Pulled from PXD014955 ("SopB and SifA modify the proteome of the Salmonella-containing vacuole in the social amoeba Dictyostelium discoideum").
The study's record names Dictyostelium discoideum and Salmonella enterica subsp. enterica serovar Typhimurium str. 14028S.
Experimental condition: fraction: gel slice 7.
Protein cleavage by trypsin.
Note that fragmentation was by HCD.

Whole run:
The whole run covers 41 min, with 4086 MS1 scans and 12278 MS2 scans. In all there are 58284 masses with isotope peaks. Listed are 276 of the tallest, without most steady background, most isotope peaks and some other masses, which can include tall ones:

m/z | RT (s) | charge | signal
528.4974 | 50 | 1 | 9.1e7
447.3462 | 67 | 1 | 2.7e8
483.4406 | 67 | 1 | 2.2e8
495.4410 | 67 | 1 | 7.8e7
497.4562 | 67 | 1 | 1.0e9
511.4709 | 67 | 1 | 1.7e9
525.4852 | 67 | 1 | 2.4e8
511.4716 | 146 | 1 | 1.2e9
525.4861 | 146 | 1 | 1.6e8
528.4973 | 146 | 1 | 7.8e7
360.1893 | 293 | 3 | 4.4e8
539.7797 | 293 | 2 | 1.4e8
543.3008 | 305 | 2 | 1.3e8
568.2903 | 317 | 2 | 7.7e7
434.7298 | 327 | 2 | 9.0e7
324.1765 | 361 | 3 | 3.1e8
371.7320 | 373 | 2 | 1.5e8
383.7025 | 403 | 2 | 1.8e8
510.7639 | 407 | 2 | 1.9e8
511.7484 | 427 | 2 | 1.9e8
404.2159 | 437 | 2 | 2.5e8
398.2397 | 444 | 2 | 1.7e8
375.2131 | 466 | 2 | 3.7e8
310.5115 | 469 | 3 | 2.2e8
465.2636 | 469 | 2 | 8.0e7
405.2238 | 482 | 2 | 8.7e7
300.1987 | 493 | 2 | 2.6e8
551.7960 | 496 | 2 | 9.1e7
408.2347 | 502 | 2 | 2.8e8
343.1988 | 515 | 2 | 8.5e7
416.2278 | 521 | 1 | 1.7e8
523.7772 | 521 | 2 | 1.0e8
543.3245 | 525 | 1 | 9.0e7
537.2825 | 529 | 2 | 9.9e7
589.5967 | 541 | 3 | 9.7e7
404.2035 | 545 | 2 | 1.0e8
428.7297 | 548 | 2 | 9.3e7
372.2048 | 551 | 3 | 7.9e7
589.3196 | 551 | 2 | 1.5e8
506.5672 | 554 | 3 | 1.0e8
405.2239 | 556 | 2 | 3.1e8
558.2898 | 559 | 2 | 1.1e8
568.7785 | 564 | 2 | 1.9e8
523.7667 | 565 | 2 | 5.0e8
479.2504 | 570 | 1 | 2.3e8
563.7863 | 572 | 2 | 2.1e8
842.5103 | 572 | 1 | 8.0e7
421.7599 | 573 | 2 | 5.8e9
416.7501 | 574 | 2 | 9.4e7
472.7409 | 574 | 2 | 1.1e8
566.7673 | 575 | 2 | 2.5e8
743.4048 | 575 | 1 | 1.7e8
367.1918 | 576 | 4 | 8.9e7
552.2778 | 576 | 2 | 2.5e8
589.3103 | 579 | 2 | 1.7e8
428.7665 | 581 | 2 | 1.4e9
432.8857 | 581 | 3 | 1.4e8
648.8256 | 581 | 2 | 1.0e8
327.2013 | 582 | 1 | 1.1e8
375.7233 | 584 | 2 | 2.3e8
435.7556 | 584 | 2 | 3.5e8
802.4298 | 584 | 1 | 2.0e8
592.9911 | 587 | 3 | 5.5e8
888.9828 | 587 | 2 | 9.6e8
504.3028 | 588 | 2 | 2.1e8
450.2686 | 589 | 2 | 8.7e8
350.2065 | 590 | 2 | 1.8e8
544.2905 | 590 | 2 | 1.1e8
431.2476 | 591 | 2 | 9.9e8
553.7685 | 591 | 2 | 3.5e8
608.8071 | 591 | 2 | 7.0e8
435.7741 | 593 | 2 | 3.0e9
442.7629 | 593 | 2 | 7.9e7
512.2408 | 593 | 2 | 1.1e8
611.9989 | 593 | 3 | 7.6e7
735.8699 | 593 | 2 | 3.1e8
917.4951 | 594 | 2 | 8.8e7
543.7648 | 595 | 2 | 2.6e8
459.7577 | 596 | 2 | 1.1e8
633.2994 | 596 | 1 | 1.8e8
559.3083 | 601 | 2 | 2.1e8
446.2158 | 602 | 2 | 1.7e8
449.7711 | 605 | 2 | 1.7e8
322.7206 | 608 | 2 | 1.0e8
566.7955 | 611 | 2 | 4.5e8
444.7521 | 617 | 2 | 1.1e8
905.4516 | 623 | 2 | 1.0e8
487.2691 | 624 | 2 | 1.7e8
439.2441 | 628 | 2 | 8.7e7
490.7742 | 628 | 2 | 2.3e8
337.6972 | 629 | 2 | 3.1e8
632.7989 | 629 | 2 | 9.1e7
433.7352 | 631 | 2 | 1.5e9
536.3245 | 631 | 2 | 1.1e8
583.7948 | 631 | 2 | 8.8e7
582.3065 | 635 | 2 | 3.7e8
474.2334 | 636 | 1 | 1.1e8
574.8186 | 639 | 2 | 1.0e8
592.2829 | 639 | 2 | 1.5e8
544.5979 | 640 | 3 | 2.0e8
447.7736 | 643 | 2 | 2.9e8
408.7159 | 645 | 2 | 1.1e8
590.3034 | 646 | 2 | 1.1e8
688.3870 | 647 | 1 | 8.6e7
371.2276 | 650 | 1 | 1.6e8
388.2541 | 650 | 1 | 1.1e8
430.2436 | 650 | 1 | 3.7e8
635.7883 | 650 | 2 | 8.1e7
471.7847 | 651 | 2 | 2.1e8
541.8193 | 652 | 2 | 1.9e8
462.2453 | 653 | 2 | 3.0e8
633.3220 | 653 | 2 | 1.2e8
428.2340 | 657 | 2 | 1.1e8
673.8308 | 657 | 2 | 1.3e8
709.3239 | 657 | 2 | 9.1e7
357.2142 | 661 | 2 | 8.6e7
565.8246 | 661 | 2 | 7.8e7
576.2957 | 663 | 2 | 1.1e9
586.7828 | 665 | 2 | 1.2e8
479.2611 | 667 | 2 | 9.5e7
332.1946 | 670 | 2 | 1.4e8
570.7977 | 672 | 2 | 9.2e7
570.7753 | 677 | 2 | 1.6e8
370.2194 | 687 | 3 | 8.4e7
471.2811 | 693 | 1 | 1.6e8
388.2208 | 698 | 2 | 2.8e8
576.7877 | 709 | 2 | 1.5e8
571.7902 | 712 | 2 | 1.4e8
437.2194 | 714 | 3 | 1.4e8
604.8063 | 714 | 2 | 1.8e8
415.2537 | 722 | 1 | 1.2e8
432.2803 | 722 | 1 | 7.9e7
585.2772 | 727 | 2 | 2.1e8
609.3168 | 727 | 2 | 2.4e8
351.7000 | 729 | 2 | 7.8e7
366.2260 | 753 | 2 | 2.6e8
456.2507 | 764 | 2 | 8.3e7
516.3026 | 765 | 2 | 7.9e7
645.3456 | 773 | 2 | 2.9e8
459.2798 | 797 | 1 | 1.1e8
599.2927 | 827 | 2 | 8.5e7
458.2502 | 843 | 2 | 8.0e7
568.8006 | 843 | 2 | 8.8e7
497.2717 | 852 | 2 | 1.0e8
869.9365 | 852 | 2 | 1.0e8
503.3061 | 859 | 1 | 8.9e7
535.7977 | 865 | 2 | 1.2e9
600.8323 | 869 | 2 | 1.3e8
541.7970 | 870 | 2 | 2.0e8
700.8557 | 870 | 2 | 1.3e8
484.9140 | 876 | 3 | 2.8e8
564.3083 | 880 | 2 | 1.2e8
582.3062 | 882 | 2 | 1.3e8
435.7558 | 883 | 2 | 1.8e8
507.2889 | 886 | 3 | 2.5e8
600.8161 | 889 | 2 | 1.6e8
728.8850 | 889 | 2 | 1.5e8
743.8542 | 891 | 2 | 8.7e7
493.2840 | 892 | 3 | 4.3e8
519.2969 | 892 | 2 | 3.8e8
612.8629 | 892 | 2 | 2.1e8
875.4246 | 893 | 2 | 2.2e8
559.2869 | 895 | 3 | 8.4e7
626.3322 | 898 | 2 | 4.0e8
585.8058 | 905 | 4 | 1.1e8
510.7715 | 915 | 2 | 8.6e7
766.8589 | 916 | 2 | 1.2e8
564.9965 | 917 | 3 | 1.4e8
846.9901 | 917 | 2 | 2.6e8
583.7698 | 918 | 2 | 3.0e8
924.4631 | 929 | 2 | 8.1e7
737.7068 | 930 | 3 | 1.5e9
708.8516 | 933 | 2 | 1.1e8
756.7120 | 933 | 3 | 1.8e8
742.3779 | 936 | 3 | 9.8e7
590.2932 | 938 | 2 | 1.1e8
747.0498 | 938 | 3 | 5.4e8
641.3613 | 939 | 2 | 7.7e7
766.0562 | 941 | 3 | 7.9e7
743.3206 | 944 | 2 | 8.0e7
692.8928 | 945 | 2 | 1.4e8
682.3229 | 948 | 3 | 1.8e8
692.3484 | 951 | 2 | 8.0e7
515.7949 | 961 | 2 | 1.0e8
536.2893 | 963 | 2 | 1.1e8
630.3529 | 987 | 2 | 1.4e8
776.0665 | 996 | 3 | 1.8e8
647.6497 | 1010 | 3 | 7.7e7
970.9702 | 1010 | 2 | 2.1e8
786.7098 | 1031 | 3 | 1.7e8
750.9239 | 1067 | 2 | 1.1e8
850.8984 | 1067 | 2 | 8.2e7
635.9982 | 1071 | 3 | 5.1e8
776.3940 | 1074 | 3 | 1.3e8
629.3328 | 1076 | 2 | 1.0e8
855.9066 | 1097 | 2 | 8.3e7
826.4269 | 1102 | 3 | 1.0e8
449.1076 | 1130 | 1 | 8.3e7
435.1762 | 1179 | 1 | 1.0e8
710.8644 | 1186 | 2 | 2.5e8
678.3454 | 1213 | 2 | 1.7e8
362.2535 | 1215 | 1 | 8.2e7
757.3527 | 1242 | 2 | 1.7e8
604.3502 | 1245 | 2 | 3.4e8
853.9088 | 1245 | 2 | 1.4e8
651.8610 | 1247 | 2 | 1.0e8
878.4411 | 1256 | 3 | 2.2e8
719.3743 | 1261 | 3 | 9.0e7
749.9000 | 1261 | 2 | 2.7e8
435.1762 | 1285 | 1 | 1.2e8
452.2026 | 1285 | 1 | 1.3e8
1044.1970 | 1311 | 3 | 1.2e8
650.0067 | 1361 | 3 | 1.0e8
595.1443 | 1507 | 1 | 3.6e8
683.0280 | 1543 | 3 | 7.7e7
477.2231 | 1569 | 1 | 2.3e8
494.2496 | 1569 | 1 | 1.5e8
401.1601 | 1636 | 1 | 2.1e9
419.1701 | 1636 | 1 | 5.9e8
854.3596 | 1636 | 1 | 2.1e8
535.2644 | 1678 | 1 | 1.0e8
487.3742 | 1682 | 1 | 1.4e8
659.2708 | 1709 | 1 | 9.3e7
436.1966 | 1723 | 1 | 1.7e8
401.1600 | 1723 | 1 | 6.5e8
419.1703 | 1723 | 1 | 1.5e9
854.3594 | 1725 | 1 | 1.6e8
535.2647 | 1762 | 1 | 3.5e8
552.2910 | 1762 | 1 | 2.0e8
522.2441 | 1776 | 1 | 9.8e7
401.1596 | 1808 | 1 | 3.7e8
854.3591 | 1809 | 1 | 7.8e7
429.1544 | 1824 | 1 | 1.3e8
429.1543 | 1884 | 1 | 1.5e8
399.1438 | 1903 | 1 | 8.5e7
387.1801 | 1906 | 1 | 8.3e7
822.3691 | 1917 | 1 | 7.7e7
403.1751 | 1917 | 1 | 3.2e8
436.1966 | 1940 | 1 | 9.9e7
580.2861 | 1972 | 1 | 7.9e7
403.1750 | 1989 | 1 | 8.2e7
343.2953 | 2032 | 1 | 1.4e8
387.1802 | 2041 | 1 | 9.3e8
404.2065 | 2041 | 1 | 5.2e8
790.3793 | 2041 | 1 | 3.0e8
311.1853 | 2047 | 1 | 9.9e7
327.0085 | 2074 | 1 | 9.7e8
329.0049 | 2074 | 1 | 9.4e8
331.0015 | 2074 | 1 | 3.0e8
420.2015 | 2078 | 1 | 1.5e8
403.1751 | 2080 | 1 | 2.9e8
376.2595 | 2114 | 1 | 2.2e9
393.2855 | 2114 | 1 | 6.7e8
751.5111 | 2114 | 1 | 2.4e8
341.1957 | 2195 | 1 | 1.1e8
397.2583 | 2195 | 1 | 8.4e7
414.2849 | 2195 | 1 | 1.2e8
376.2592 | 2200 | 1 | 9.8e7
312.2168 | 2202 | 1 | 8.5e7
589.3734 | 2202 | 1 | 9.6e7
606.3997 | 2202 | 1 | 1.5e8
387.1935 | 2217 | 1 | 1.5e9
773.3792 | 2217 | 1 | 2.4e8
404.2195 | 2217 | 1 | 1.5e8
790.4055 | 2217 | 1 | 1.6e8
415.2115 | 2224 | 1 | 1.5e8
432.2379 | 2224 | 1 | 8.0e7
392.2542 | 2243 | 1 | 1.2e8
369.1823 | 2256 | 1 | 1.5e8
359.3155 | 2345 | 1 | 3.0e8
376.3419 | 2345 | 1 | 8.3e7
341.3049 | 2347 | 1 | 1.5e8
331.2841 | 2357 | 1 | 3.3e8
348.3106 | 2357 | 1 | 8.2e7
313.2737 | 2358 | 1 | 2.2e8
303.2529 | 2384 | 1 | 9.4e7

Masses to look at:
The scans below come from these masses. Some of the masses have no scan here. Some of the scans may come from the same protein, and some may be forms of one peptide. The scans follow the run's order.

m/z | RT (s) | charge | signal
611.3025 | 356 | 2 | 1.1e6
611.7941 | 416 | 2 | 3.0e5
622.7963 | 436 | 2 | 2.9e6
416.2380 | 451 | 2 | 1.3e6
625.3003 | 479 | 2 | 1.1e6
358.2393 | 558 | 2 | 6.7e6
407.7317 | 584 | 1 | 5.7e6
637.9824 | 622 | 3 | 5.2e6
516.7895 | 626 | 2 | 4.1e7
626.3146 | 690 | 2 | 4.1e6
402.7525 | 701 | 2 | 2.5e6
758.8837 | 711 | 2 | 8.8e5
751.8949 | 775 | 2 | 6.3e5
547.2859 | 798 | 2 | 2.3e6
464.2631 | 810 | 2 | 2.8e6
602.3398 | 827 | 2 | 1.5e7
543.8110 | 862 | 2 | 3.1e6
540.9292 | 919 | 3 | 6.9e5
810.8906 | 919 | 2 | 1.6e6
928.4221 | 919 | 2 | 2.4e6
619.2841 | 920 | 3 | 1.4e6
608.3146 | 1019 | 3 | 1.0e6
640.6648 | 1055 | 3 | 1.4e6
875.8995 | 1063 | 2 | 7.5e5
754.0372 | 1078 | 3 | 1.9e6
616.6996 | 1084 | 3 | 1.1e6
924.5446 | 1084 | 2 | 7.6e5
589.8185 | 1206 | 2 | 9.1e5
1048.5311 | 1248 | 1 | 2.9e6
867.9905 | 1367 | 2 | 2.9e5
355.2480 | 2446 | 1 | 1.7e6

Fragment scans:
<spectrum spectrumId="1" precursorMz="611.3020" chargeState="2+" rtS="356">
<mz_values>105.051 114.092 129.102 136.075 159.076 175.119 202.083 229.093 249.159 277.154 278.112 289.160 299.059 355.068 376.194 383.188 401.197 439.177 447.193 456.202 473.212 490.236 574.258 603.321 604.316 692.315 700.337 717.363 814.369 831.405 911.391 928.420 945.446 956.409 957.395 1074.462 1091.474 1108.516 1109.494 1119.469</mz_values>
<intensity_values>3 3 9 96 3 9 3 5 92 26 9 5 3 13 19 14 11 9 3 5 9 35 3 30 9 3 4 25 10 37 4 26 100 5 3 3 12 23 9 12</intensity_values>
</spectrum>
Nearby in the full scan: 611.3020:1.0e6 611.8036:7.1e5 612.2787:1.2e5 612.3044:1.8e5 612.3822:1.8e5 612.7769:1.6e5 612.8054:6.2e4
Possible identities:
- IYNNNLNSNR [firm, 99%]
Protein: ABC3 transporter permease C-terminal domain-containing protein (DDB_G0274975, Q8ST07)
Labelled peaks:
136.075: imm(Y)
175.119: y1
202.083: internal-NS
229.093: internal-NN
249.159: a2
277.154: b2
278.112: internal-YN
289.160: y2
376.194: y3
473.212: y4-NH3
490.236: y4
603.321: y5
700.337: y6-NH3
717.363: y6
814.369: y7-NH3
831.405: y7
928.420: y8-NH3
945.446: y8
1091.474: y9-NH3
1108.516: y9

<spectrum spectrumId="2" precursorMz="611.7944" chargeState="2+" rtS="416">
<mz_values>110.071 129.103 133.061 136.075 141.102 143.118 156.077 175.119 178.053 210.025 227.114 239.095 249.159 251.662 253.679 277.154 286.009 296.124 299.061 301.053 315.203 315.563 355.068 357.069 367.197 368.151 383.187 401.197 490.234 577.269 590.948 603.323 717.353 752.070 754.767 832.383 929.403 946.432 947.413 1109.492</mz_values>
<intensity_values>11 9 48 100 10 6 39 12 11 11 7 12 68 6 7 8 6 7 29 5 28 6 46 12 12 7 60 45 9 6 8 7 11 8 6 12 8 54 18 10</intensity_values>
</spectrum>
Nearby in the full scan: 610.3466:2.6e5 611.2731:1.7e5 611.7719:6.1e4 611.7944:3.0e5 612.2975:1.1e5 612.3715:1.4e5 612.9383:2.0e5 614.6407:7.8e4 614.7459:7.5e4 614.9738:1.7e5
Relative to scan 1, the neutral mass is about 0.98 Da heavier. Shared peaks include scan 1's b2, y1, y4, y5 and y6. Shifted by that mass: that scan's y7 to 832.383, y8 to 946.432, y9 to 1109.492.
Possible identities:
- IYNN(deam)NLNSNR [fair, 75%]
- IYNNN(deam)LNSNR [speculative, 15%]
- IYN(deam)NNLNSNR [speculative, 10%]
Protein: ABC3 transporter permease C-terminal domain-containing protein (DDB_G0274975, Q8ST07)
Labelled peaks (best match):
136.075: imm(Y)
175.119: y1
249.159: a2
277.154: b2
490.234: y4
603.323: y5
717.353: y6
832.383: y7
929.403: y8-NH3
946.432: y8
1109.492: y9

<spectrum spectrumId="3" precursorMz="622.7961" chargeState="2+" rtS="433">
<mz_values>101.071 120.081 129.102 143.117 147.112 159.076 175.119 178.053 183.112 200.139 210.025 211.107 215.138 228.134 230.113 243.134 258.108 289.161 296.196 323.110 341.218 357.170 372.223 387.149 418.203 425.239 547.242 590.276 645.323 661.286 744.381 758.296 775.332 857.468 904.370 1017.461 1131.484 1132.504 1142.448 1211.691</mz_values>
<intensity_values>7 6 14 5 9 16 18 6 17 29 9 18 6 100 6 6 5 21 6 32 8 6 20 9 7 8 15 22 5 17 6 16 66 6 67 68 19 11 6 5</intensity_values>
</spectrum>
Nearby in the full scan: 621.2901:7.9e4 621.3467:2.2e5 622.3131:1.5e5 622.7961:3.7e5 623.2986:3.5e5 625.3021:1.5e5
Possible identities:
- INLENNEENR [firm, 99%]
Protein: Fructose-bisphosphate aldolase (fba, Q86A67)
Labelled peaks:
175.119: y1
200.139: a2
211.107: b2-NH3
215.138: internal-LE-CO
228.134: b2
243.134: internal-LE
289.161: y2
341.218: b3
418.203: y3
547.242: y4
661.286: y5
758.296: y6-NH3
775.332: y6
904.370: y7
1017.461: y8
1131.484: y9

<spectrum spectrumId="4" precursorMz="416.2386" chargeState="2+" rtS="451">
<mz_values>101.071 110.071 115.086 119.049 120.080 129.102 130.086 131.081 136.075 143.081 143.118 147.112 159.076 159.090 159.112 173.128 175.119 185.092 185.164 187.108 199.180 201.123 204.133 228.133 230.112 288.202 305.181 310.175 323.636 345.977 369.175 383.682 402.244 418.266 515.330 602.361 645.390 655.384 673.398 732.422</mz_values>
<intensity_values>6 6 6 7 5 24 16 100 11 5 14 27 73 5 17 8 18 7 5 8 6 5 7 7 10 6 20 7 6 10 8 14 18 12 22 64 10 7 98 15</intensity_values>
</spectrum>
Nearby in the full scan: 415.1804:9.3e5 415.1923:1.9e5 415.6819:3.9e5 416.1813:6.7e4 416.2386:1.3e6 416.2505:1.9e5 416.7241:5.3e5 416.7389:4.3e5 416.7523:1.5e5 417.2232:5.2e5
Possible identities:
- SAASINLR [firm, 99%]
Protein: SH3 domain-containing protein (DDB_G0284997, Q54NT2)
Labelled peaks:
115.086: internal-AA-CO
131.081: a2
143.081: internal-AA
159.076: b2
173.128: internal-SI-CO
175.119: y1
201.123: internal-SI
228.133: internal-IN
230.112: b3
288.202: y2
402.244: y3
515.330: y4
602.361: y5
655.384: y6-H2O
673.398: y6

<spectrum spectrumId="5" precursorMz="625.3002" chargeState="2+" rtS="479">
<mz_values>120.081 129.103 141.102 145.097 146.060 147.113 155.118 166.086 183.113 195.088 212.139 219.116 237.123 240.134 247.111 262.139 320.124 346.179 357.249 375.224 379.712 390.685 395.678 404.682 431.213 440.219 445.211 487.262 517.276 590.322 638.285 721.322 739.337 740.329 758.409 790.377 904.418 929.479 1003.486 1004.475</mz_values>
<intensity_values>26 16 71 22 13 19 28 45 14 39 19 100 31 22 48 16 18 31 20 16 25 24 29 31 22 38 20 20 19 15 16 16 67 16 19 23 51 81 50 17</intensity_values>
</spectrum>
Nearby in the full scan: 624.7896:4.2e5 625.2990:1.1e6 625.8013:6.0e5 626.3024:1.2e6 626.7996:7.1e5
Possible identities:
- M(ox)VVNGTDC(cam)PIK [firm, 99%]
Protein: Fructose-bisphosphate aldolase (fba, Q86A67)
Labelled peaks:
129.103: y1-H2O
147.113: y1
183.113: b2-CH4SO
219.116: a2
247.111: b2
346.179: b3
357.249: y3
517.276: y4
790.377: y7
904.418: y8
1003.486: y9

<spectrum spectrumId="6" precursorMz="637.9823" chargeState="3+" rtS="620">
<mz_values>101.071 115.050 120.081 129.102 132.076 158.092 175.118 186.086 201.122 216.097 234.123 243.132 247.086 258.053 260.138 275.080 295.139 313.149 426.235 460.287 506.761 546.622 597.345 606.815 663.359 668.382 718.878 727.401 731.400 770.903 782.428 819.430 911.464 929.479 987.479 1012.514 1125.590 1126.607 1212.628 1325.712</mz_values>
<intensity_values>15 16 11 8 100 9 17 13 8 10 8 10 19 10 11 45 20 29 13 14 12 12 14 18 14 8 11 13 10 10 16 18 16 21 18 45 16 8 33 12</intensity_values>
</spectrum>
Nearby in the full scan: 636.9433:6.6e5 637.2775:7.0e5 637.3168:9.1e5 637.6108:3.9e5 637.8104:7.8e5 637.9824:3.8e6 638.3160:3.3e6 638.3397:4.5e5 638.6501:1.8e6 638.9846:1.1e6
Possible identities:
- NC(cam)PSQLSITENAHTLAR [firm, 99%]
Protein: Fructose-bisphosphate aldolase (fba, Q86A67)
Labelled peaks:
101.071: imm(Q)
158.092: y1-NH3
175.118: y1
186.086: internal-NA
201.122: internal-LS
216.097: internal-SQ
247.086: a2
258.053: b2-NH3
275.080: b2
295.139: internal-PSQ-H2O
313.149: internal-PSQ
426.235: internal-PSQL
460.287: y4
506.761: y9++
546.622: y15+++
597.345: y5
606.815: y11++
663.359: y12++
668.382: y6
718.878: y13-NH3++
770.903: y14++
782.428: y7
819.430: y15++
911.464: y8
1012.514: y9
1125.590: y10
1212.628: y11
1325.712: y12

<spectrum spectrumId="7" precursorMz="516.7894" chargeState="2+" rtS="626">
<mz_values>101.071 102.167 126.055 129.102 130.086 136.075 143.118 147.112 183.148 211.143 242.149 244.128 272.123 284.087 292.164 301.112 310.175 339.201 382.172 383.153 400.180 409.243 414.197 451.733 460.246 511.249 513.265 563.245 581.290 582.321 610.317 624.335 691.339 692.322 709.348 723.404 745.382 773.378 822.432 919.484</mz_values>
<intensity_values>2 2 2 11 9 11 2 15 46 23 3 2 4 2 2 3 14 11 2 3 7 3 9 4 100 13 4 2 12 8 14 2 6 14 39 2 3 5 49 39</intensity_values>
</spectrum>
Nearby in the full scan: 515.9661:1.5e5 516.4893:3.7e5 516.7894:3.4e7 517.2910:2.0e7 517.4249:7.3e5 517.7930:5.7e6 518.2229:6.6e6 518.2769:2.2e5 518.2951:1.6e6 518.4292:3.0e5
Possible identities:
- LPPTLSNYK [firm, 99%]
Protein: Uncharacterized protein (DDB_G0281431, Q54TZ1)
Labelled peaks:
129.102: y1-H2O
130.086: y1-NH3
136.075: imm(Y)
147.112: y1
183.148: a2
211.143: b2
292.164: y2-H2O
310.175: y2
409.243: b4
451.733: y8-NH3++
460.246: y8++
511.249: y4
513.265: internal-PTLSN
610.317: internal-PPTLSN
624.335: y5
723.404: b7
822.432: y7
919.484: y8

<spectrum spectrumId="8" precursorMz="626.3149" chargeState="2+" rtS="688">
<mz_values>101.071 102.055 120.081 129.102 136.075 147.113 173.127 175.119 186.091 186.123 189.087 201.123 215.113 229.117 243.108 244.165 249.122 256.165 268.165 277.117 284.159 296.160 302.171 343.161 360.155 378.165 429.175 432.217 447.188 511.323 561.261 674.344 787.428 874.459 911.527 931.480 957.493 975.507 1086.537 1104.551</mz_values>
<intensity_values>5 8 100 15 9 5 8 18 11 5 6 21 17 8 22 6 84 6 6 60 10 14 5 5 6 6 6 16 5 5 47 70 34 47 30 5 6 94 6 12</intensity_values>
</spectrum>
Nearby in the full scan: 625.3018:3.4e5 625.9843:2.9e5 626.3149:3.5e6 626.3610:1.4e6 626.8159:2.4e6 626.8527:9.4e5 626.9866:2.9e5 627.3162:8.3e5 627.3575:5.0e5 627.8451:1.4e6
Possible identities:
- FETSLIEQER [firm, 99%]
Protein: Mitochondrial-processing peptidase subunit beta (mppB, Q4W6B5)
Labelled peaks:
101.071: imm(Q)
102.055: imm(E)
120.081: imm(F)
173.127: internal-SL-CO
175.119: y1
189.087: internal-TS
201.123: internal-SL
249.122: a2
277.117: b2
284.159: internal-TSL-H2O
302.171: internal-TSL
360.155: b3-H2O
378.165: b3
432.217: y3
447.188: b4-H2O
561.261: y4
674.344: y5
787.428: y6
874.459: y7
957.493: y8-H2O
975.507: y8
1086.537: y9-H2O
1104.551: y9

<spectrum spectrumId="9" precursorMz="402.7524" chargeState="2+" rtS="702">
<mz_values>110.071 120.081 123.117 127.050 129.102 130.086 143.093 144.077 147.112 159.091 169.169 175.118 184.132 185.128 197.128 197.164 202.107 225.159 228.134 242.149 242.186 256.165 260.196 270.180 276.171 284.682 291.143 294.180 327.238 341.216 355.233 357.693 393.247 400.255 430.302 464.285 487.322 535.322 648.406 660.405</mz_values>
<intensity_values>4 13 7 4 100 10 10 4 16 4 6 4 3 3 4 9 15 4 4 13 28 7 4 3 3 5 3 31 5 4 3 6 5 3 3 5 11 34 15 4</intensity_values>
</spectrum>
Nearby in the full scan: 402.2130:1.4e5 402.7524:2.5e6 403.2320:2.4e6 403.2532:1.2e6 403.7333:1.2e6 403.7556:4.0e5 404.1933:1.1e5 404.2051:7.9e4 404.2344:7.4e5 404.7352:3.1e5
Possible identities:
- (cam)-VLAAVFK [good, 90%]
Protein: Fructose-bisphosphate aldolase (fba, Q86A67)
Labelled peaks:
120.081: imm(F)
129.102: a1
130.086: y1-NH3
147.112: y1
185.128: internal-LA
242.149: internal-AAV
242.186: a2
256.165: internal-LAA
270.180: b2
276.171: y2-H2O
294.180: y2
341.216: b3
355.233: internal-LAAV
393.247: y3
464.285: y4
535.322: y5
648.406: y6

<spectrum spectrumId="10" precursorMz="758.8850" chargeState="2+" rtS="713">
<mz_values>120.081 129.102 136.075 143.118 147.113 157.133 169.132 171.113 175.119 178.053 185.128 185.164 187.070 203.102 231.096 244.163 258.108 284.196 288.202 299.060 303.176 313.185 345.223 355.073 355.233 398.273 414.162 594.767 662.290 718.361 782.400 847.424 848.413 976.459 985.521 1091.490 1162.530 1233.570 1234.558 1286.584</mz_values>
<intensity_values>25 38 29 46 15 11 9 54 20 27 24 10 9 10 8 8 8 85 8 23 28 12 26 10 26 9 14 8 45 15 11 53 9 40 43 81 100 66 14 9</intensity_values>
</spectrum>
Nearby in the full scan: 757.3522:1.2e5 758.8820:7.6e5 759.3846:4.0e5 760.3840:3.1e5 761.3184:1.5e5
Possible identities:
- GILAADES(fo)TNTIGAR [tentative, 45%]
- GILAADEST(fo)NTIGAR [speculative, 20%]
- GILAADESTNT(fo)IGAR [speculative, 20%]
- anything else [speculative, 15%]
Protein: Fructose-bisphosphate aldolase (fba, Q86A67)
Labelled peaks (best match):
143.118: a2
157.133: internal-LA-CO
171.113: b2
175.119: y1
185.128: internal-LA
187.070: internal-AD
258.108: internal-AAD
284.196: b3
303.176: y3
355.233: b4
847.424: y8
976.459: y9
1091.490: y10
1162.530: y11
1233.570: y12

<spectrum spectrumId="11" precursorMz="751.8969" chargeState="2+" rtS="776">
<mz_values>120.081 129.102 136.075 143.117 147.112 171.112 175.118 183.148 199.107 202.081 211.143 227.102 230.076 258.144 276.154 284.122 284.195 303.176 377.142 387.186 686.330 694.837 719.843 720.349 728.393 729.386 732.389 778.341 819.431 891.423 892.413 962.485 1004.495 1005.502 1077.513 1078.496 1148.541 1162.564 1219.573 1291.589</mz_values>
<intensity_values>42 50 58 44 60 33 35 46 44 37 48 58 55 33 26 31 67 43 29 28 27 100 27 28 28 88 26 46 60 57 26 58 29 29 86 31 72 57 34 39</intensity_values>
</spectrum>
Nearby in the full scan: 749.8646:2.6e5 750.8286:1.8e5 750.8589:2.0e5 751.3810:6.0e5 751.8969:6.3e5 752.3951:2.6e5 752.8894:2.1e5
Possible identities:
- GILAADE(me)STNTIGAR [good, 90%]
Protein: Fructose-bisphosphate aldolase (fba, Q86A67)
Labelled peaks:
143.117: a2
171.112: b2
175.118: y1
284.195: b3
303.176: y3
732.389: y7
819.431: y8
962.485: y9
1077.513: y10
1148.541: y11
1219.573: y12

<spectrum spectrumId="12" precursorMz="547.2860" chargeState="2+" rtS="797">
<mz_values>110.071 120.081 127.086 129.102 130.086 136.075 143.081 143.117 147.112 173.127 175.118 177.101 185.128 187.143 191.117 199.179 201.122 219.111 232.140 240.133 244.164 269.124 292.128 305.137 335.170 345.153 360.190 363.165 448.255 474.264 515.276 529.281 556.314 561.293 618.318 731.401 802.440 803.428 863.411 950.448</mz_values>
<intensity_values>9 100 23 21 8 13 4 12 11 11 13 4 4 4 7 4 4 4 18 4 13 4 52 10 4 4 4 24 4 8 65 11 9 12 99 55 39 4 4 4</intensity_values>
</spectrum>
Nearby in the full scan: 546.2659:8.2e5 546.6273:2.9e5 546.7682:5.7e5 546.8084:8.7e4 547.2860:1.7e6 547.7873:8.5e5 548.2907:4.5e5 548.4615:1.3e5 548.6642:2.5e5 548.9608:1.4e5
Possible identities:
- SGFALGSIEGR [firm, 99%]
Protein: WD40 repeat-containing protein (rae1, Q54QH0)
Labelled peaks:
120.081: imm(F)
173.127: internal-SI-CO
175.118: y1
185.128: internal-AL
191.117: internal-FA-CO
201.122: internal-SI
219.111: internal-FA
232.140: y2
292.128: b3
335.170: a4
345.153: b4-H2O
363.165: b4
474.264: y4
561.293: y5
618.318: y6
731.401: y7
802.440: y8

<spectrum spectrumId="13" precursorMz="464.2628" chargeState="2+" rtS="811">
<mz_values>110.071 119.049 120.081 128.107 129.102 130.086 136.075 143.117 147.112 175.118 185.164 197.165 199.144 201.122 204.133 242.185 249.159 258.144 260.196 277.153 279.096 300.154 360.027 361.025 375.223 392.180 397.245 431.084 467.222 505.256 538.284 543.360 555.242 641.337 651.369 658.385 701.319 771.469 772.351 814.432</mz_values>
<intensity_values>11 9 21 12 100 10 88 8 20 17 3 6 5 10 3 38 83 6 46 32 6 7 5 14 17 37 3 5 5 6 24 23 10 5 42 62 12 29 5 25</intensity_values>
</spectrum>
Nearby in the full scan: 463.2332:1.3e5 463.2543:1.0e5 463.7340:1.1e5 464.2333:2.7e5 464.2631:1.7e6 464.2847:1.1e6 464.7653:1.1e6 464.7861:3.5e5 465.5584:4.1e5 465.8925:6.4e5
Possible identities:
- IYIYDLK [good, 90%]
Protein: WD40 repeat-containing protein (rae1, Q54QH0)
Labelled peaks:
129.102: y1-H2O
130.086: y1-NH3
136.075: imm(Y)
147.112: y1
242.185: y2-H2O
249.159: a2
260.196: y2
277.153: b2
279.096: internal-YD
375.223: y3
392.180: internal-IYD
538.284: y4
555.242: internal-YIYD
651.369: y5
814.432: y6

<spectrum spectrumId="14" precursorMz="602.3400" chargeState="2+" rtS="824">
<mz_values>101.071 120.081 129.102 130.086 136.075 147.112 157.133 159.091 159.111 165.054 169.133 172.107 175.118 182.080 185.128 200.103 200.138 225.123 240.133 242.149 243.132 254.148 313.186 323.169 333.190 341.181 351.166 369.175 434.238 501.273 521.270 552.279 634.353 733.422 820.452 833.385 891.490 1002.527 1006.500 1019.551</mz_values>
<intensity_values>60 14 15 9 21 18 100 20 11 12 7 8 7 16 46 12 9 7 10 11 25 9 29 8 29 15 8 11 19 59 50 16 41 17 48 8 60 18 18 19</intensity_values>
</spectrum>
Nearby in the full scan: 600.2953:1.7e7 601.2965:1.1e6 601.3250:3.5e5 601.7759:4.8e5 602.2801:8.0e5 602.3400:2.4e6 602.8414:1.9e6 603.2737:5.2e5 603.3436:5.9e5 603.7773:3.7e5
Possible identities:
- ALQASVISTWK [firm, 99%]
Protein: Fructose-bisphosphate aldolase (fba, Q86A67)
Labelled peaks:
101.071: imm(Q)
129.102: y1-H2O
130.086: y1-NH3
147.112: y1
157.133: a2
159.091: imm(W)
172.107: internal-QA-CO
185.128: b2
200.103: internal-QA
242.149: internal-LQ
313.186: b3
333.190: y2
434.238: y3
501.273: y9-H2O++
521.270: y4
634.353: y5
733.422: y6
820.452: y7
891.490: y8
1002.527: y9-NH3
1019.551: y9

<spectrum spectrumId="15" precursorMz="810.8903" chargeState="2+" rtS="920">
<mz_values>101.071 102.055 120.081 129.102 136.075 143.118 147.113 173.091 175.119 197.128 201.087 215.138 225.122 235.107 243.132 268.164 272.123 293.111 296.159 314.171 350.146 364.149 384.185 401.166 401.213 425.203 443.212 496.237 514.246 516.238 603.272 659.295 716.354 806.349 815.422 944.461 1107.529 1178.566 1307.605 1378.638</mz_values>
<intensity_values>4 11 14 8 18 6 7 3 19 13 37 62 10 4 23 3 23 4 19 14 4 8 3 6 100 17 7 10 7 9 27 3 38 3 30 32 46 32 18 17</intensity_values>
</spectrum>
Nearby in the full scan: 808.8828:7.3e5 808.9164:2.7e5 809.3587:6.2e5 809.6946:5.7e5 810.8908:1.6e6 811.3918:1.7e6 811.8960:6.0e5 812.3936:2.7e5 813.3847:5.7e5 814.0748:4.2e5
Possible identities:
- EIAEAYEVLSDPER [firm, 99%]
Protein: J domain-containing protein (DDB_G0272342, Q86KX9)
Labelled peaks:
102.055: a1
136.075: imm(Y)
173.091: internal-AE-CO
175.119: y1
201.087: internal-AE
215.138: a2
225.122: b2-H2O
235.107: internal-AY
243.132: b2
272.123: internal-AEA
293.111: internal-YE
296.159: b3-H2O
314.171: b3
364.149: internal-EAY
384.185: y3-NH3
401.213: y3
425.203: b4-H2O
443.212: b4
496.237: b5-H2O
514.246: b5
516.238: y4
603.272: y5
659.295: b6-H2O
716.354: y6
806.349: b7
815.422: y7
944.461: y8
1107.529: y9
1178.566: y10
1307.605: y11
1378.638: y12

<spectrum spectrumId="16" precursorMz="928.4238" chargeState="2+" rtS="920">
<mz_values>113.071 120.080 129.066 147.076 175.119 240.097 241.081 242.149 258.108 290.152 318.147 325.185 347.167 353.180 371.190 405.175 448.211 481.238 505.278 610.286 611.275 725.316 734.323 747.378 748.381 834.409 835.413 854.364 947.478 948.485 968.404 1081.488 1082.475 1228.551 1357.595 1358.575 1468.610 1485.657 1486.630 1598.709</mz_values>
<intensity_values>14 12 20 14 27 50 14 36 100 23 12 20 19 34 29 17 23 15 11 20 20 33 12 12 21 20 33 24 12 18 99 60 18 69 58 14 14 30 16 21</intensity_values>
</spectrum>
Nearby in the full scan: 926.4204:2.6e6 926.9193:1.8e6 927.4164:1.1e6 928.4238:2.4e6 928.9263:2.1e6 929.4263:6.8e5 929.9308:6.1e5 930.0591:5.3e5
Possible identities:
- EQIQEFINENYTGDR [firm, 99%]
Protein: Mitochondrial-processing peptidase subunit beta (mppB, Q4W6B5)
Labelled peaks:
120.080: imm(F)
175.119: y1
240.097: b2-H2O
241.081: b2-NH3
242.149: internal-QI
258.108: b2
347.167: y3
353.180: b3-H2O
371.190: b3
405.175: internal-QEF
448.211: y4
481.238: b4-H2O
610.286: b5-H2O
611.275: y5
725.316: y6
734.323: y12-H2O++
854.364: y7
968.404: y8
1081.488: y9
1228.551: y10
1357.595: y11
1468.610: y12-NH3
1485.657: y12

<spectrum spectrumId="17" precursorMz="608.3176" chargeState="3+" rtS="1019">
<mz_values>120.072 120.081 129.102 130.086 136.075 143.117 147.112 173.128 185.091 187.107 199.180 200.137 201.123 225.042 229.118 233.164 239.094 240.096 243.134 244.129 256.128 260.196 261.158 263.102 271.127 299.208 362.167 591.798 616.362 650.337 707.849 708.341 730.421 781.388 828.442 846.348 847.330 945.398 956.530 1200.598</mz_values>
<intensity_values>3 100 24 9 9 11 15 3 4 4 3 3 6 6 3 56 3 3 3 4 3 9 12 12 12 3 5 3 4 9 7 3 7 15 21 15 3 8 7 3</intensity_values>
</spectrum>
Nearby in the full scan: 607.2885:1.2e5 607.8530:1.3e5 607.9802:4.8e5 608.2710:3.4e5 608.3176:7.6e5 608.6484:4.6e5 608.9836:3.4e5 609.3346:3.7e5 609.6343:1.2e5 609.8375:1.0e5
Possible identities:
- FLFDVEDKPDINEIK as its M+1 isotope [firm, 99%]
Protein: S5 DRBM domain-containing protein (DDB_G0293090, Q54CA5)
Labelled peaks:
120.081: imm(F)
129.102: y1-H2O
130.086: y1-NH3
147.112: y1
201.123: internal-VE-CO
229.118: internal-VE
233.164: a2
243.134: y4-H2O++
244.129: internal-DK
260.196: y2
261.158: b2
263.102: internal-FD
362.167: internal-FDV
591.798: y10-H2O++
616.362: y5
650.337: y11++
707.849: y12++
708.341: b12-H2O++
781.388: y13++
828.442: y7
956.530: y8
1200.598: y10

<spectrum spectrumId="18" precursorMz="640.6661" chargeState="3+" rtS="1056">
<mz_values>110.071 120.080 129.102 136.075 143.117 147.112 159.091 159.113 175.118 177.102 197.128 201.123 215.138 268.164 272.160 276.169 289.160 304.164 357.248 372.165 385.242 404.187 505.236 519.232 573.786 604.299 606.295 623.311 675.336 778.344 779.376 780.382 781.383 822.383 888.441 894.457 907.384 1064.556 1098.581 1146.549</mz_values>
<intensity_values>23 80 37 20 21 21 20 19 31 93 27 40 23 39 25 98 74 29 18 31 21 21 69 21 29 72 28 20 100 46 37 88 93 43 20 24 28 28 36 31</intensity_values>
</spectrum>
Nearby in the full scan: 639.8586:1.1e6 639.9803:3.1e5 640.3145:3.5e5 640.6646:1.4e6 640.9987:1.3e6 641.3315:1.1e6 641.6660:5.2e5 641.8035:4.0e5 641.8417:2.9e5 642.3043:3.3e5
Possible identities:
- (cam)-FVYAHFPINVAVTDGGR [fair, 65%]
- anything else [speculative, 35%]
Protein: Large ribosomal subunit protein uL6 (rpl9, Q54XI5), if the peptide is right
Labelled peaks:
110.071: imm(H)
120.080: imm(F)
136.075: imm(Y)
175.118: y1
177.102: a1
201.123: internal-VT
272.160: internal-AVT
276.169: a2
289.160: y3
304.164: b2
372.165: internal-YAH
404.187: y4
505.236: y5
519.232: internal-YAHF
573.786: b9++
604.299: y6
623.311: b10++
675.336: y7
822.383: b6
888.441: y9
1098.581: y11
1146.549: b9

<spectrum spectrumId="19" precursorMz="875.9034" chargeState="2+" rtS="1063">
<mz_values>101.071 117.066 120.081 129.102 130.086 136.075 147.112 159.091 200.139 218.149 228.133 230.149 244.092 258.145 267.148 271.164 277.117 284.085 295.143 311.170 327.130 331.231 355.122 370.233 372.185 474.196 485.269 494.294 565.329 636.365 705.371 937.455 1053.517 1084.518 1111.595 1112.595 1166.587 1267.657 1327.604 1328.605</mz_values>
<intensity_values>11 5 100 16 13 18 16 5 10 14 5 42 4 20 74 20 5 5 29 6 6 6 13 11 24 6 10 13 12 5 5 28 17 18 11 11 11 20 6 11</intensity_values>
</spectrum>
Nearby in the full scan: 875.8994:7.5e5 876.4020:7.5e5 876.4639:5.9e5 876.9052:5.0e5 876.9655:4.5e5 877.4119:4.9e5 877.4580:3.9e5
Possible identities:
- FFEN(deam)GAFGEDAAYIAK [good, 90%]
Protein: J domain-containing protein (DDB_G0272342, Q86KX9)
Labelled peaks:
120.081: imm(F)
129.102: y1-H2O
130.086: y1-NH3
136.075: imm(Y)
147.112: y1
200.139: y2-H2O
218.149: y2
244.092: internal-N(deam)GA
267.148: a2
277.117: internal-FE
295.143: b2
331.231: y3
494.294: y4
565.329: y5
636.365: y6
937.455: y9
1084.518: y10
1327.604: y13

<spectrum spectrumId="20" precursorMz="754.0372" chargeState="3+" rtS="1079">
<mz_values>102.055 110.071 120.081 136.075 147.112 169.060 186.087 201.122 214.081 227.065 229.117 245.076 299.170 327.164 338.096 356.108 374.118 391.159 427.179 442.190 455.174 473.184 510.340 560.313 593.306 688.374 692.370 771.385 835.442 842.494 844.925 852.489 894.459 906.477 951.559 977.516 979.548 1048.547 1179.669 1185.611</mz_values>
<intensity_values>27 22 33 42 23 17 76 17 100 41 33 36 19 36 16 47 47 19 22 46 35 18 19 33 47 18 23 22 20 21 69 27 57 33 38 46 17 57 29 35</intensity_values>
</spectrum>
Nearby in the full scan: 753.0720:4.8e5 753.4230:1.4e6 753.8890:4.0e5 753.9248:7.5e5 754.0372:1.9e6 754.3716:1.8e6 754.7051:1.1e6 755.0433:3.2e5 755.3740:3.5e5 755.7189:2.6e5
Possible identities:
- EDEVVFDQLHAAAFQGSALGR [firm, 99%]
Protein: Mitochondrial-processing peptidase subunit beta (mppB, Q4W6B5)
Labelled peaks:
102.055: a1
110.071: imm(H)
120.081: imm(F)
186.087: internal-QG
201.122: internal-EV-CO
227.065: b2-H2O
229.117: internal-EV
245.076: b2
356.108: b3-H2O
374.118: b3
391.159: internal-FDQ
455.174: b4-H2O
473.184: b4
560.313: y6
593.306: y12++
688.374: y7
771.385: y15++
835.442: y8
844.925: y16++
894.459: y17++
906.477: y9
977.516: y10
1048.547: y11
1185.611: y12

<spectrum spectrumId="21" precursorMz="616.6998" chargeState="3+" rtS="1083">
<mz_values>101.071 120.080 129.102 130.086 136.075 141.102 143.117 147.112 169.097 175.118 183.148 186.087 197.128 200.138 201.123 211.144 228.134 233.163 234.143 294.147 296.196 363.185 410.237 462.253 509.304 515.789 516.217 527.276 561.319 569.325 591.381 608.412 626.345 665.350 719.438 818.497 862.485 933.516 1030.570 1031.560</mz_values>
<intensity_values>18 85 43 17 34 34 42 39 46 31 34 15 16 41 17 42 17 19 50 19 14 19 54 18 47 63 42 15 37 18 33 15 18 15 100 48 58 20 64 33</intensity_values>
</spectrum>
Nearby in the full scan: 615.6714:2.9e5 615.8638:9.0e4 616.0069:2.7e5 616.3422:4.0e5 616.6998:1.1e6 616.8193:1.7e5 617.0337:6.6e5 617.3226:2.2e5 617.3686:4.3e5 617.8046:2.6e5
Possible identities:
- VPIPIAQVPASTLVVESK [firm, 99%]
Protein: Uncharacterized protein DDB_G0286393 (DDB_G0286393, Q54LV6)
Labelled peaks:
101.071: imm(Q)
129.102: y1-H2O
130.086: y1-NH3
147.112: y1
197.128: b2
234.143: y2
363.185: y3
410.237: internal-PIAQ
462.253: y4
509.304: internal-PIAQV
515.789: y10++
561.319: y5
569.325: internal-PASTLV
591.381: b6
719.438: b7
862.485: y8
933.516: y9
1030.570: y10

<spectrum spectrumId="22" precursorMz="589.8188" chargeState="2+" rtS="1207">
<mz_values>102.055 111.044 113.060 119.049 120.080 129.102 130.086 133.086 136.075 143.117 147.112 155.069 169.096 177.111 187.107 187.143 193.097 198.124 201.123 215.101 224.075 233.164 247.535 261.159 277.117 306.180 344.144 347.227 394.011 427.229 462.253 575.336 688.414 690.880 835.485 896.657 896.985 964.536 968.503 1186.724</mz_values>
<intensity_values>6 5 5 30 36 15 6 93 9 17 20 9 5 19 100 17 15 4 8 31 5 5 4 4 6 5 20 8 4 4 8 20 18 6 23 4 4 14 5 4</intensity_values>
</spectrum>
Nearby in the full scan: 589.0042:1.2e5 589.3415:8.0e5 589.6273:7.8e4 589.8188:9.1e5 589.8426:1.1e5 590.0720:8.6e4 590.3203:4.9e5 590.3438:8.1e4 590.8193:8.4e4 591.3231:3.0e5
Possible identities:
- DVEFILDSIK [firm, 99%]
Protein: Probable glycerol-3-phosphate dehydrogenase, mitochondrial (DDB_G0283951, Q54QC1)
Labelled peaks:
102.055: imm(E)
120.080: imm(F)
129.102: y1-H2O
130.086: y1-NH3
147.112: y1
187.107: a2
201.123: internal-SI
215.101: b2
233.164: internal-FI-CO
261.159: internal-FI
277.117: internal-EF
344.144: b3
347.227: y3
462.253: y4
575.336: y5
688.414: y6
835.485: y7
964.536: y8

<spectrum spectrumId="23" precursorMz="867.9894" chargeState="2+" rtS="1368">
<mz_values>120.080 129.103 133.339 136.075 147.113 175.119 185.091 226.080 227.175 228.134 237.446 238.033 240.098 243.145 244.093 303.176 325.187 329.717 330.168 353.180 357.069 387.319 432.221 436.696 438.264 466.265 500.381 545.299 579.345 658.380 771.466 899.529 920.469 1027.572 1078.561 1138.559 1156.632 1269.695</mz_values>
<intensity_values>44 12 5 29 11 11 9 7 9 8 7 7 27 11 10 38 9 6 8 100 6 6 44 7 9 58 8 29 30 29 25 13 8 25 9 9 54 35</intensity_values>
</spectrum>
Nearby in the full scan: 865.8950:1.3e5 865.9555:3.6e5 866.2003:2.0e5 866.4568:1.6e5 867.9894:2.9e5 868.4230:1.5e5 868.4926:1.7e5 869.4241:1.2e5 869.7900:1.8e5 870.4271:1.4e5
Possible identities:
- (pyro)-QQLLLEQQLLLEQR [firm, 99%]
Protein: Uncharacterized protein DDB_G0286393 (DDB_G0286393, Q54LV6)
Labelled peaks:
175.119: y1
227.175: internal-LL
240.098: b2
303.176: y2
325.187: a3
353.180: b3
432.221: y3
466.265: b4
545.299: y4
579.345: b5
658.380: y5
771.466: y6
899.529: y7
1027.572: y8
1156.632: y9
1269.695: y10

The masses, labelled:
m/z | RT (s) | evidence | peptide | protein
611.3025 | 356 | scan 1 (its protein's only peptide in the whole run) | IYNNNLNSNR | ABC3 transporter permease C-terminal domain-containing protein (Q8ST07) (rests on one peptide)
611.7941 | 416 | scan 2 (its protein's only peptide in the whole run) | IYNN(deam)NLNSNR (site uncertain) | ABC3 transporter permease C-terminal domain-containing protein (Q8ST07) (rests on one peptide)
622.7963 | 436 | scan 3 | INLENNEENR | fba
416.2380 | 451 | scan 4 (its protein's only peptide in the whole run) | SAASINLR | SH3 domain-containing protein (Q54NT2) (rests on one peptide)
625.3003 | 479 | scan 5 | M(ox)VVNGTDC(cam)PIK | fba
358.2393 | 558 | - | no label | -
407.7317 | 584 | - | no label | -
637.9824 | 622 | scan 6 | NC(cam)PSQLSITENAHTLAR | fba
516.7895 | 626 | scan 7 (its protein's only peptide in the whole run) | LPPTLSNYK | Uncharacterized protein (Q54TZ1) (rests on one peptide)
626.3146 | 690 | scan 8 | FETSLIEQER | mppB
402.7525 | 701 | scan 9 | (cam)-VLAAVFK | fba
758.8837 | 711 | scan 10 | GILAADES(fo)TNTIGAR (site uncertain) | fba
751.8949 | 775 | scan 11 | GILAADE(me)STNTIGAR | fba
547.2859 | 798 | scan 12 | SGFALGSIEGR | rae1
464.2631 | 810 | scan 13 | IYIYDLK | rae1
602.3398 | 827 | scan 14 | ALQASVISTWK | fba
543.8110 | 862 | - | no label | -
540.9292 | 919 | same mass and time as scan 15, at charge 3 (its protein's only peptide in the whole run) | EIAEAYEVLSDPER | J domain-containing protein (Q86KX9) (rests on one peptide)
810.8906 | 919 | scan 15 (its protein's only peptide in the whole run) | EIAEAYEVLSDPER | J domain-containing protein (Q86KX9) (rests on one peptide)
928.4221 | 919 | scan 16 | EQIQEFINENYTGDR | mppB
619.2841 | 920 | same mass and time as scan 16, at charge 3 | EQIQEFINENYTGDR | mppB
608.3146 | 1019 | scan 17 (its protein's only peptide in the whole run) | FLFDVEDKPDINEIK as its M+1 isotope | S5 DRBM domain-containing protein (Q54CA5) (rests on one peptide)
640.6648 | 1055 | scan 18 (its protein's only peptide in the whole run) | (cam)-FVYAHFPINVAVTDGGR (uncertain) | rpl9, if the peptide is right (rests on one peptide)
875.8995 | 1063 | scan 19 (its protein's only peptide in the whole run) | FFEN(deam)GAFGEDAAYIAK | J domain-containing protein (Q86KX9) (rests on one peptide)
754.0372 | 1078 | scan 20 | EDEVVFDQLHAAAFQGSALGR | mppB
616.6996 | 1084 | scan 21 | VPIPIAQVPASTLVVESK | DDB_G0286393
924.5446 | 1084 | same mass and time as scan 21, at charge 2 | VPIPIAQVPASTLVVESK | DDB_G0286393
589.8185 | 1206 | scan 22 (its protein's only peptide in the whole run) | DVEFILDSIK | DDB_G0283951 (rests on one peptide)
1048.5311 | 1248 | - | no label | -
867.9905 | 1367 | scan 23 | (pyro)-QQLLLEQQLLLEQR | DDB_G0286393
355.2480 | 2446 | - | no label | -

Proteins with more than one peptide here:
- Scans 3, 5, 6, 9, 10, 11 and 14: 6 peptides of Fructose-bisphosphate aldolase (fba, Q86A67). These scans cover residues 22-36, 40-49, 152-168, 204-210, 228-238 and 299-309 of its 357 residues.
- Scans 8, 16 and 20: 3 peptides of Mitochondrial-processing peptidase subunit beta (mppB, Q4W6B5). These scans cover residues 144-153, 167-187 and 202-216 of its 469 residues.
- Scans 12 and 13: 2 peptides of WD40 repeat-containing protein (rae1, Q54QH0). These scans cover residues 173-179 and 206-216 of its 342 residues.
- Scans 15 and 19: 2 peptides of J domain-containing protein (DDB_G0272342, Q86KX9). These scans cover residues 50-63 and 77-92 of its 426 residues.
- Scans 21 and 23: 2 peptides of Uncharacterized protein DDB_G0286393 (DDB_G0286393, Q54LV6). These scans cover residues 115-128 and 135-152 of its 280 residues.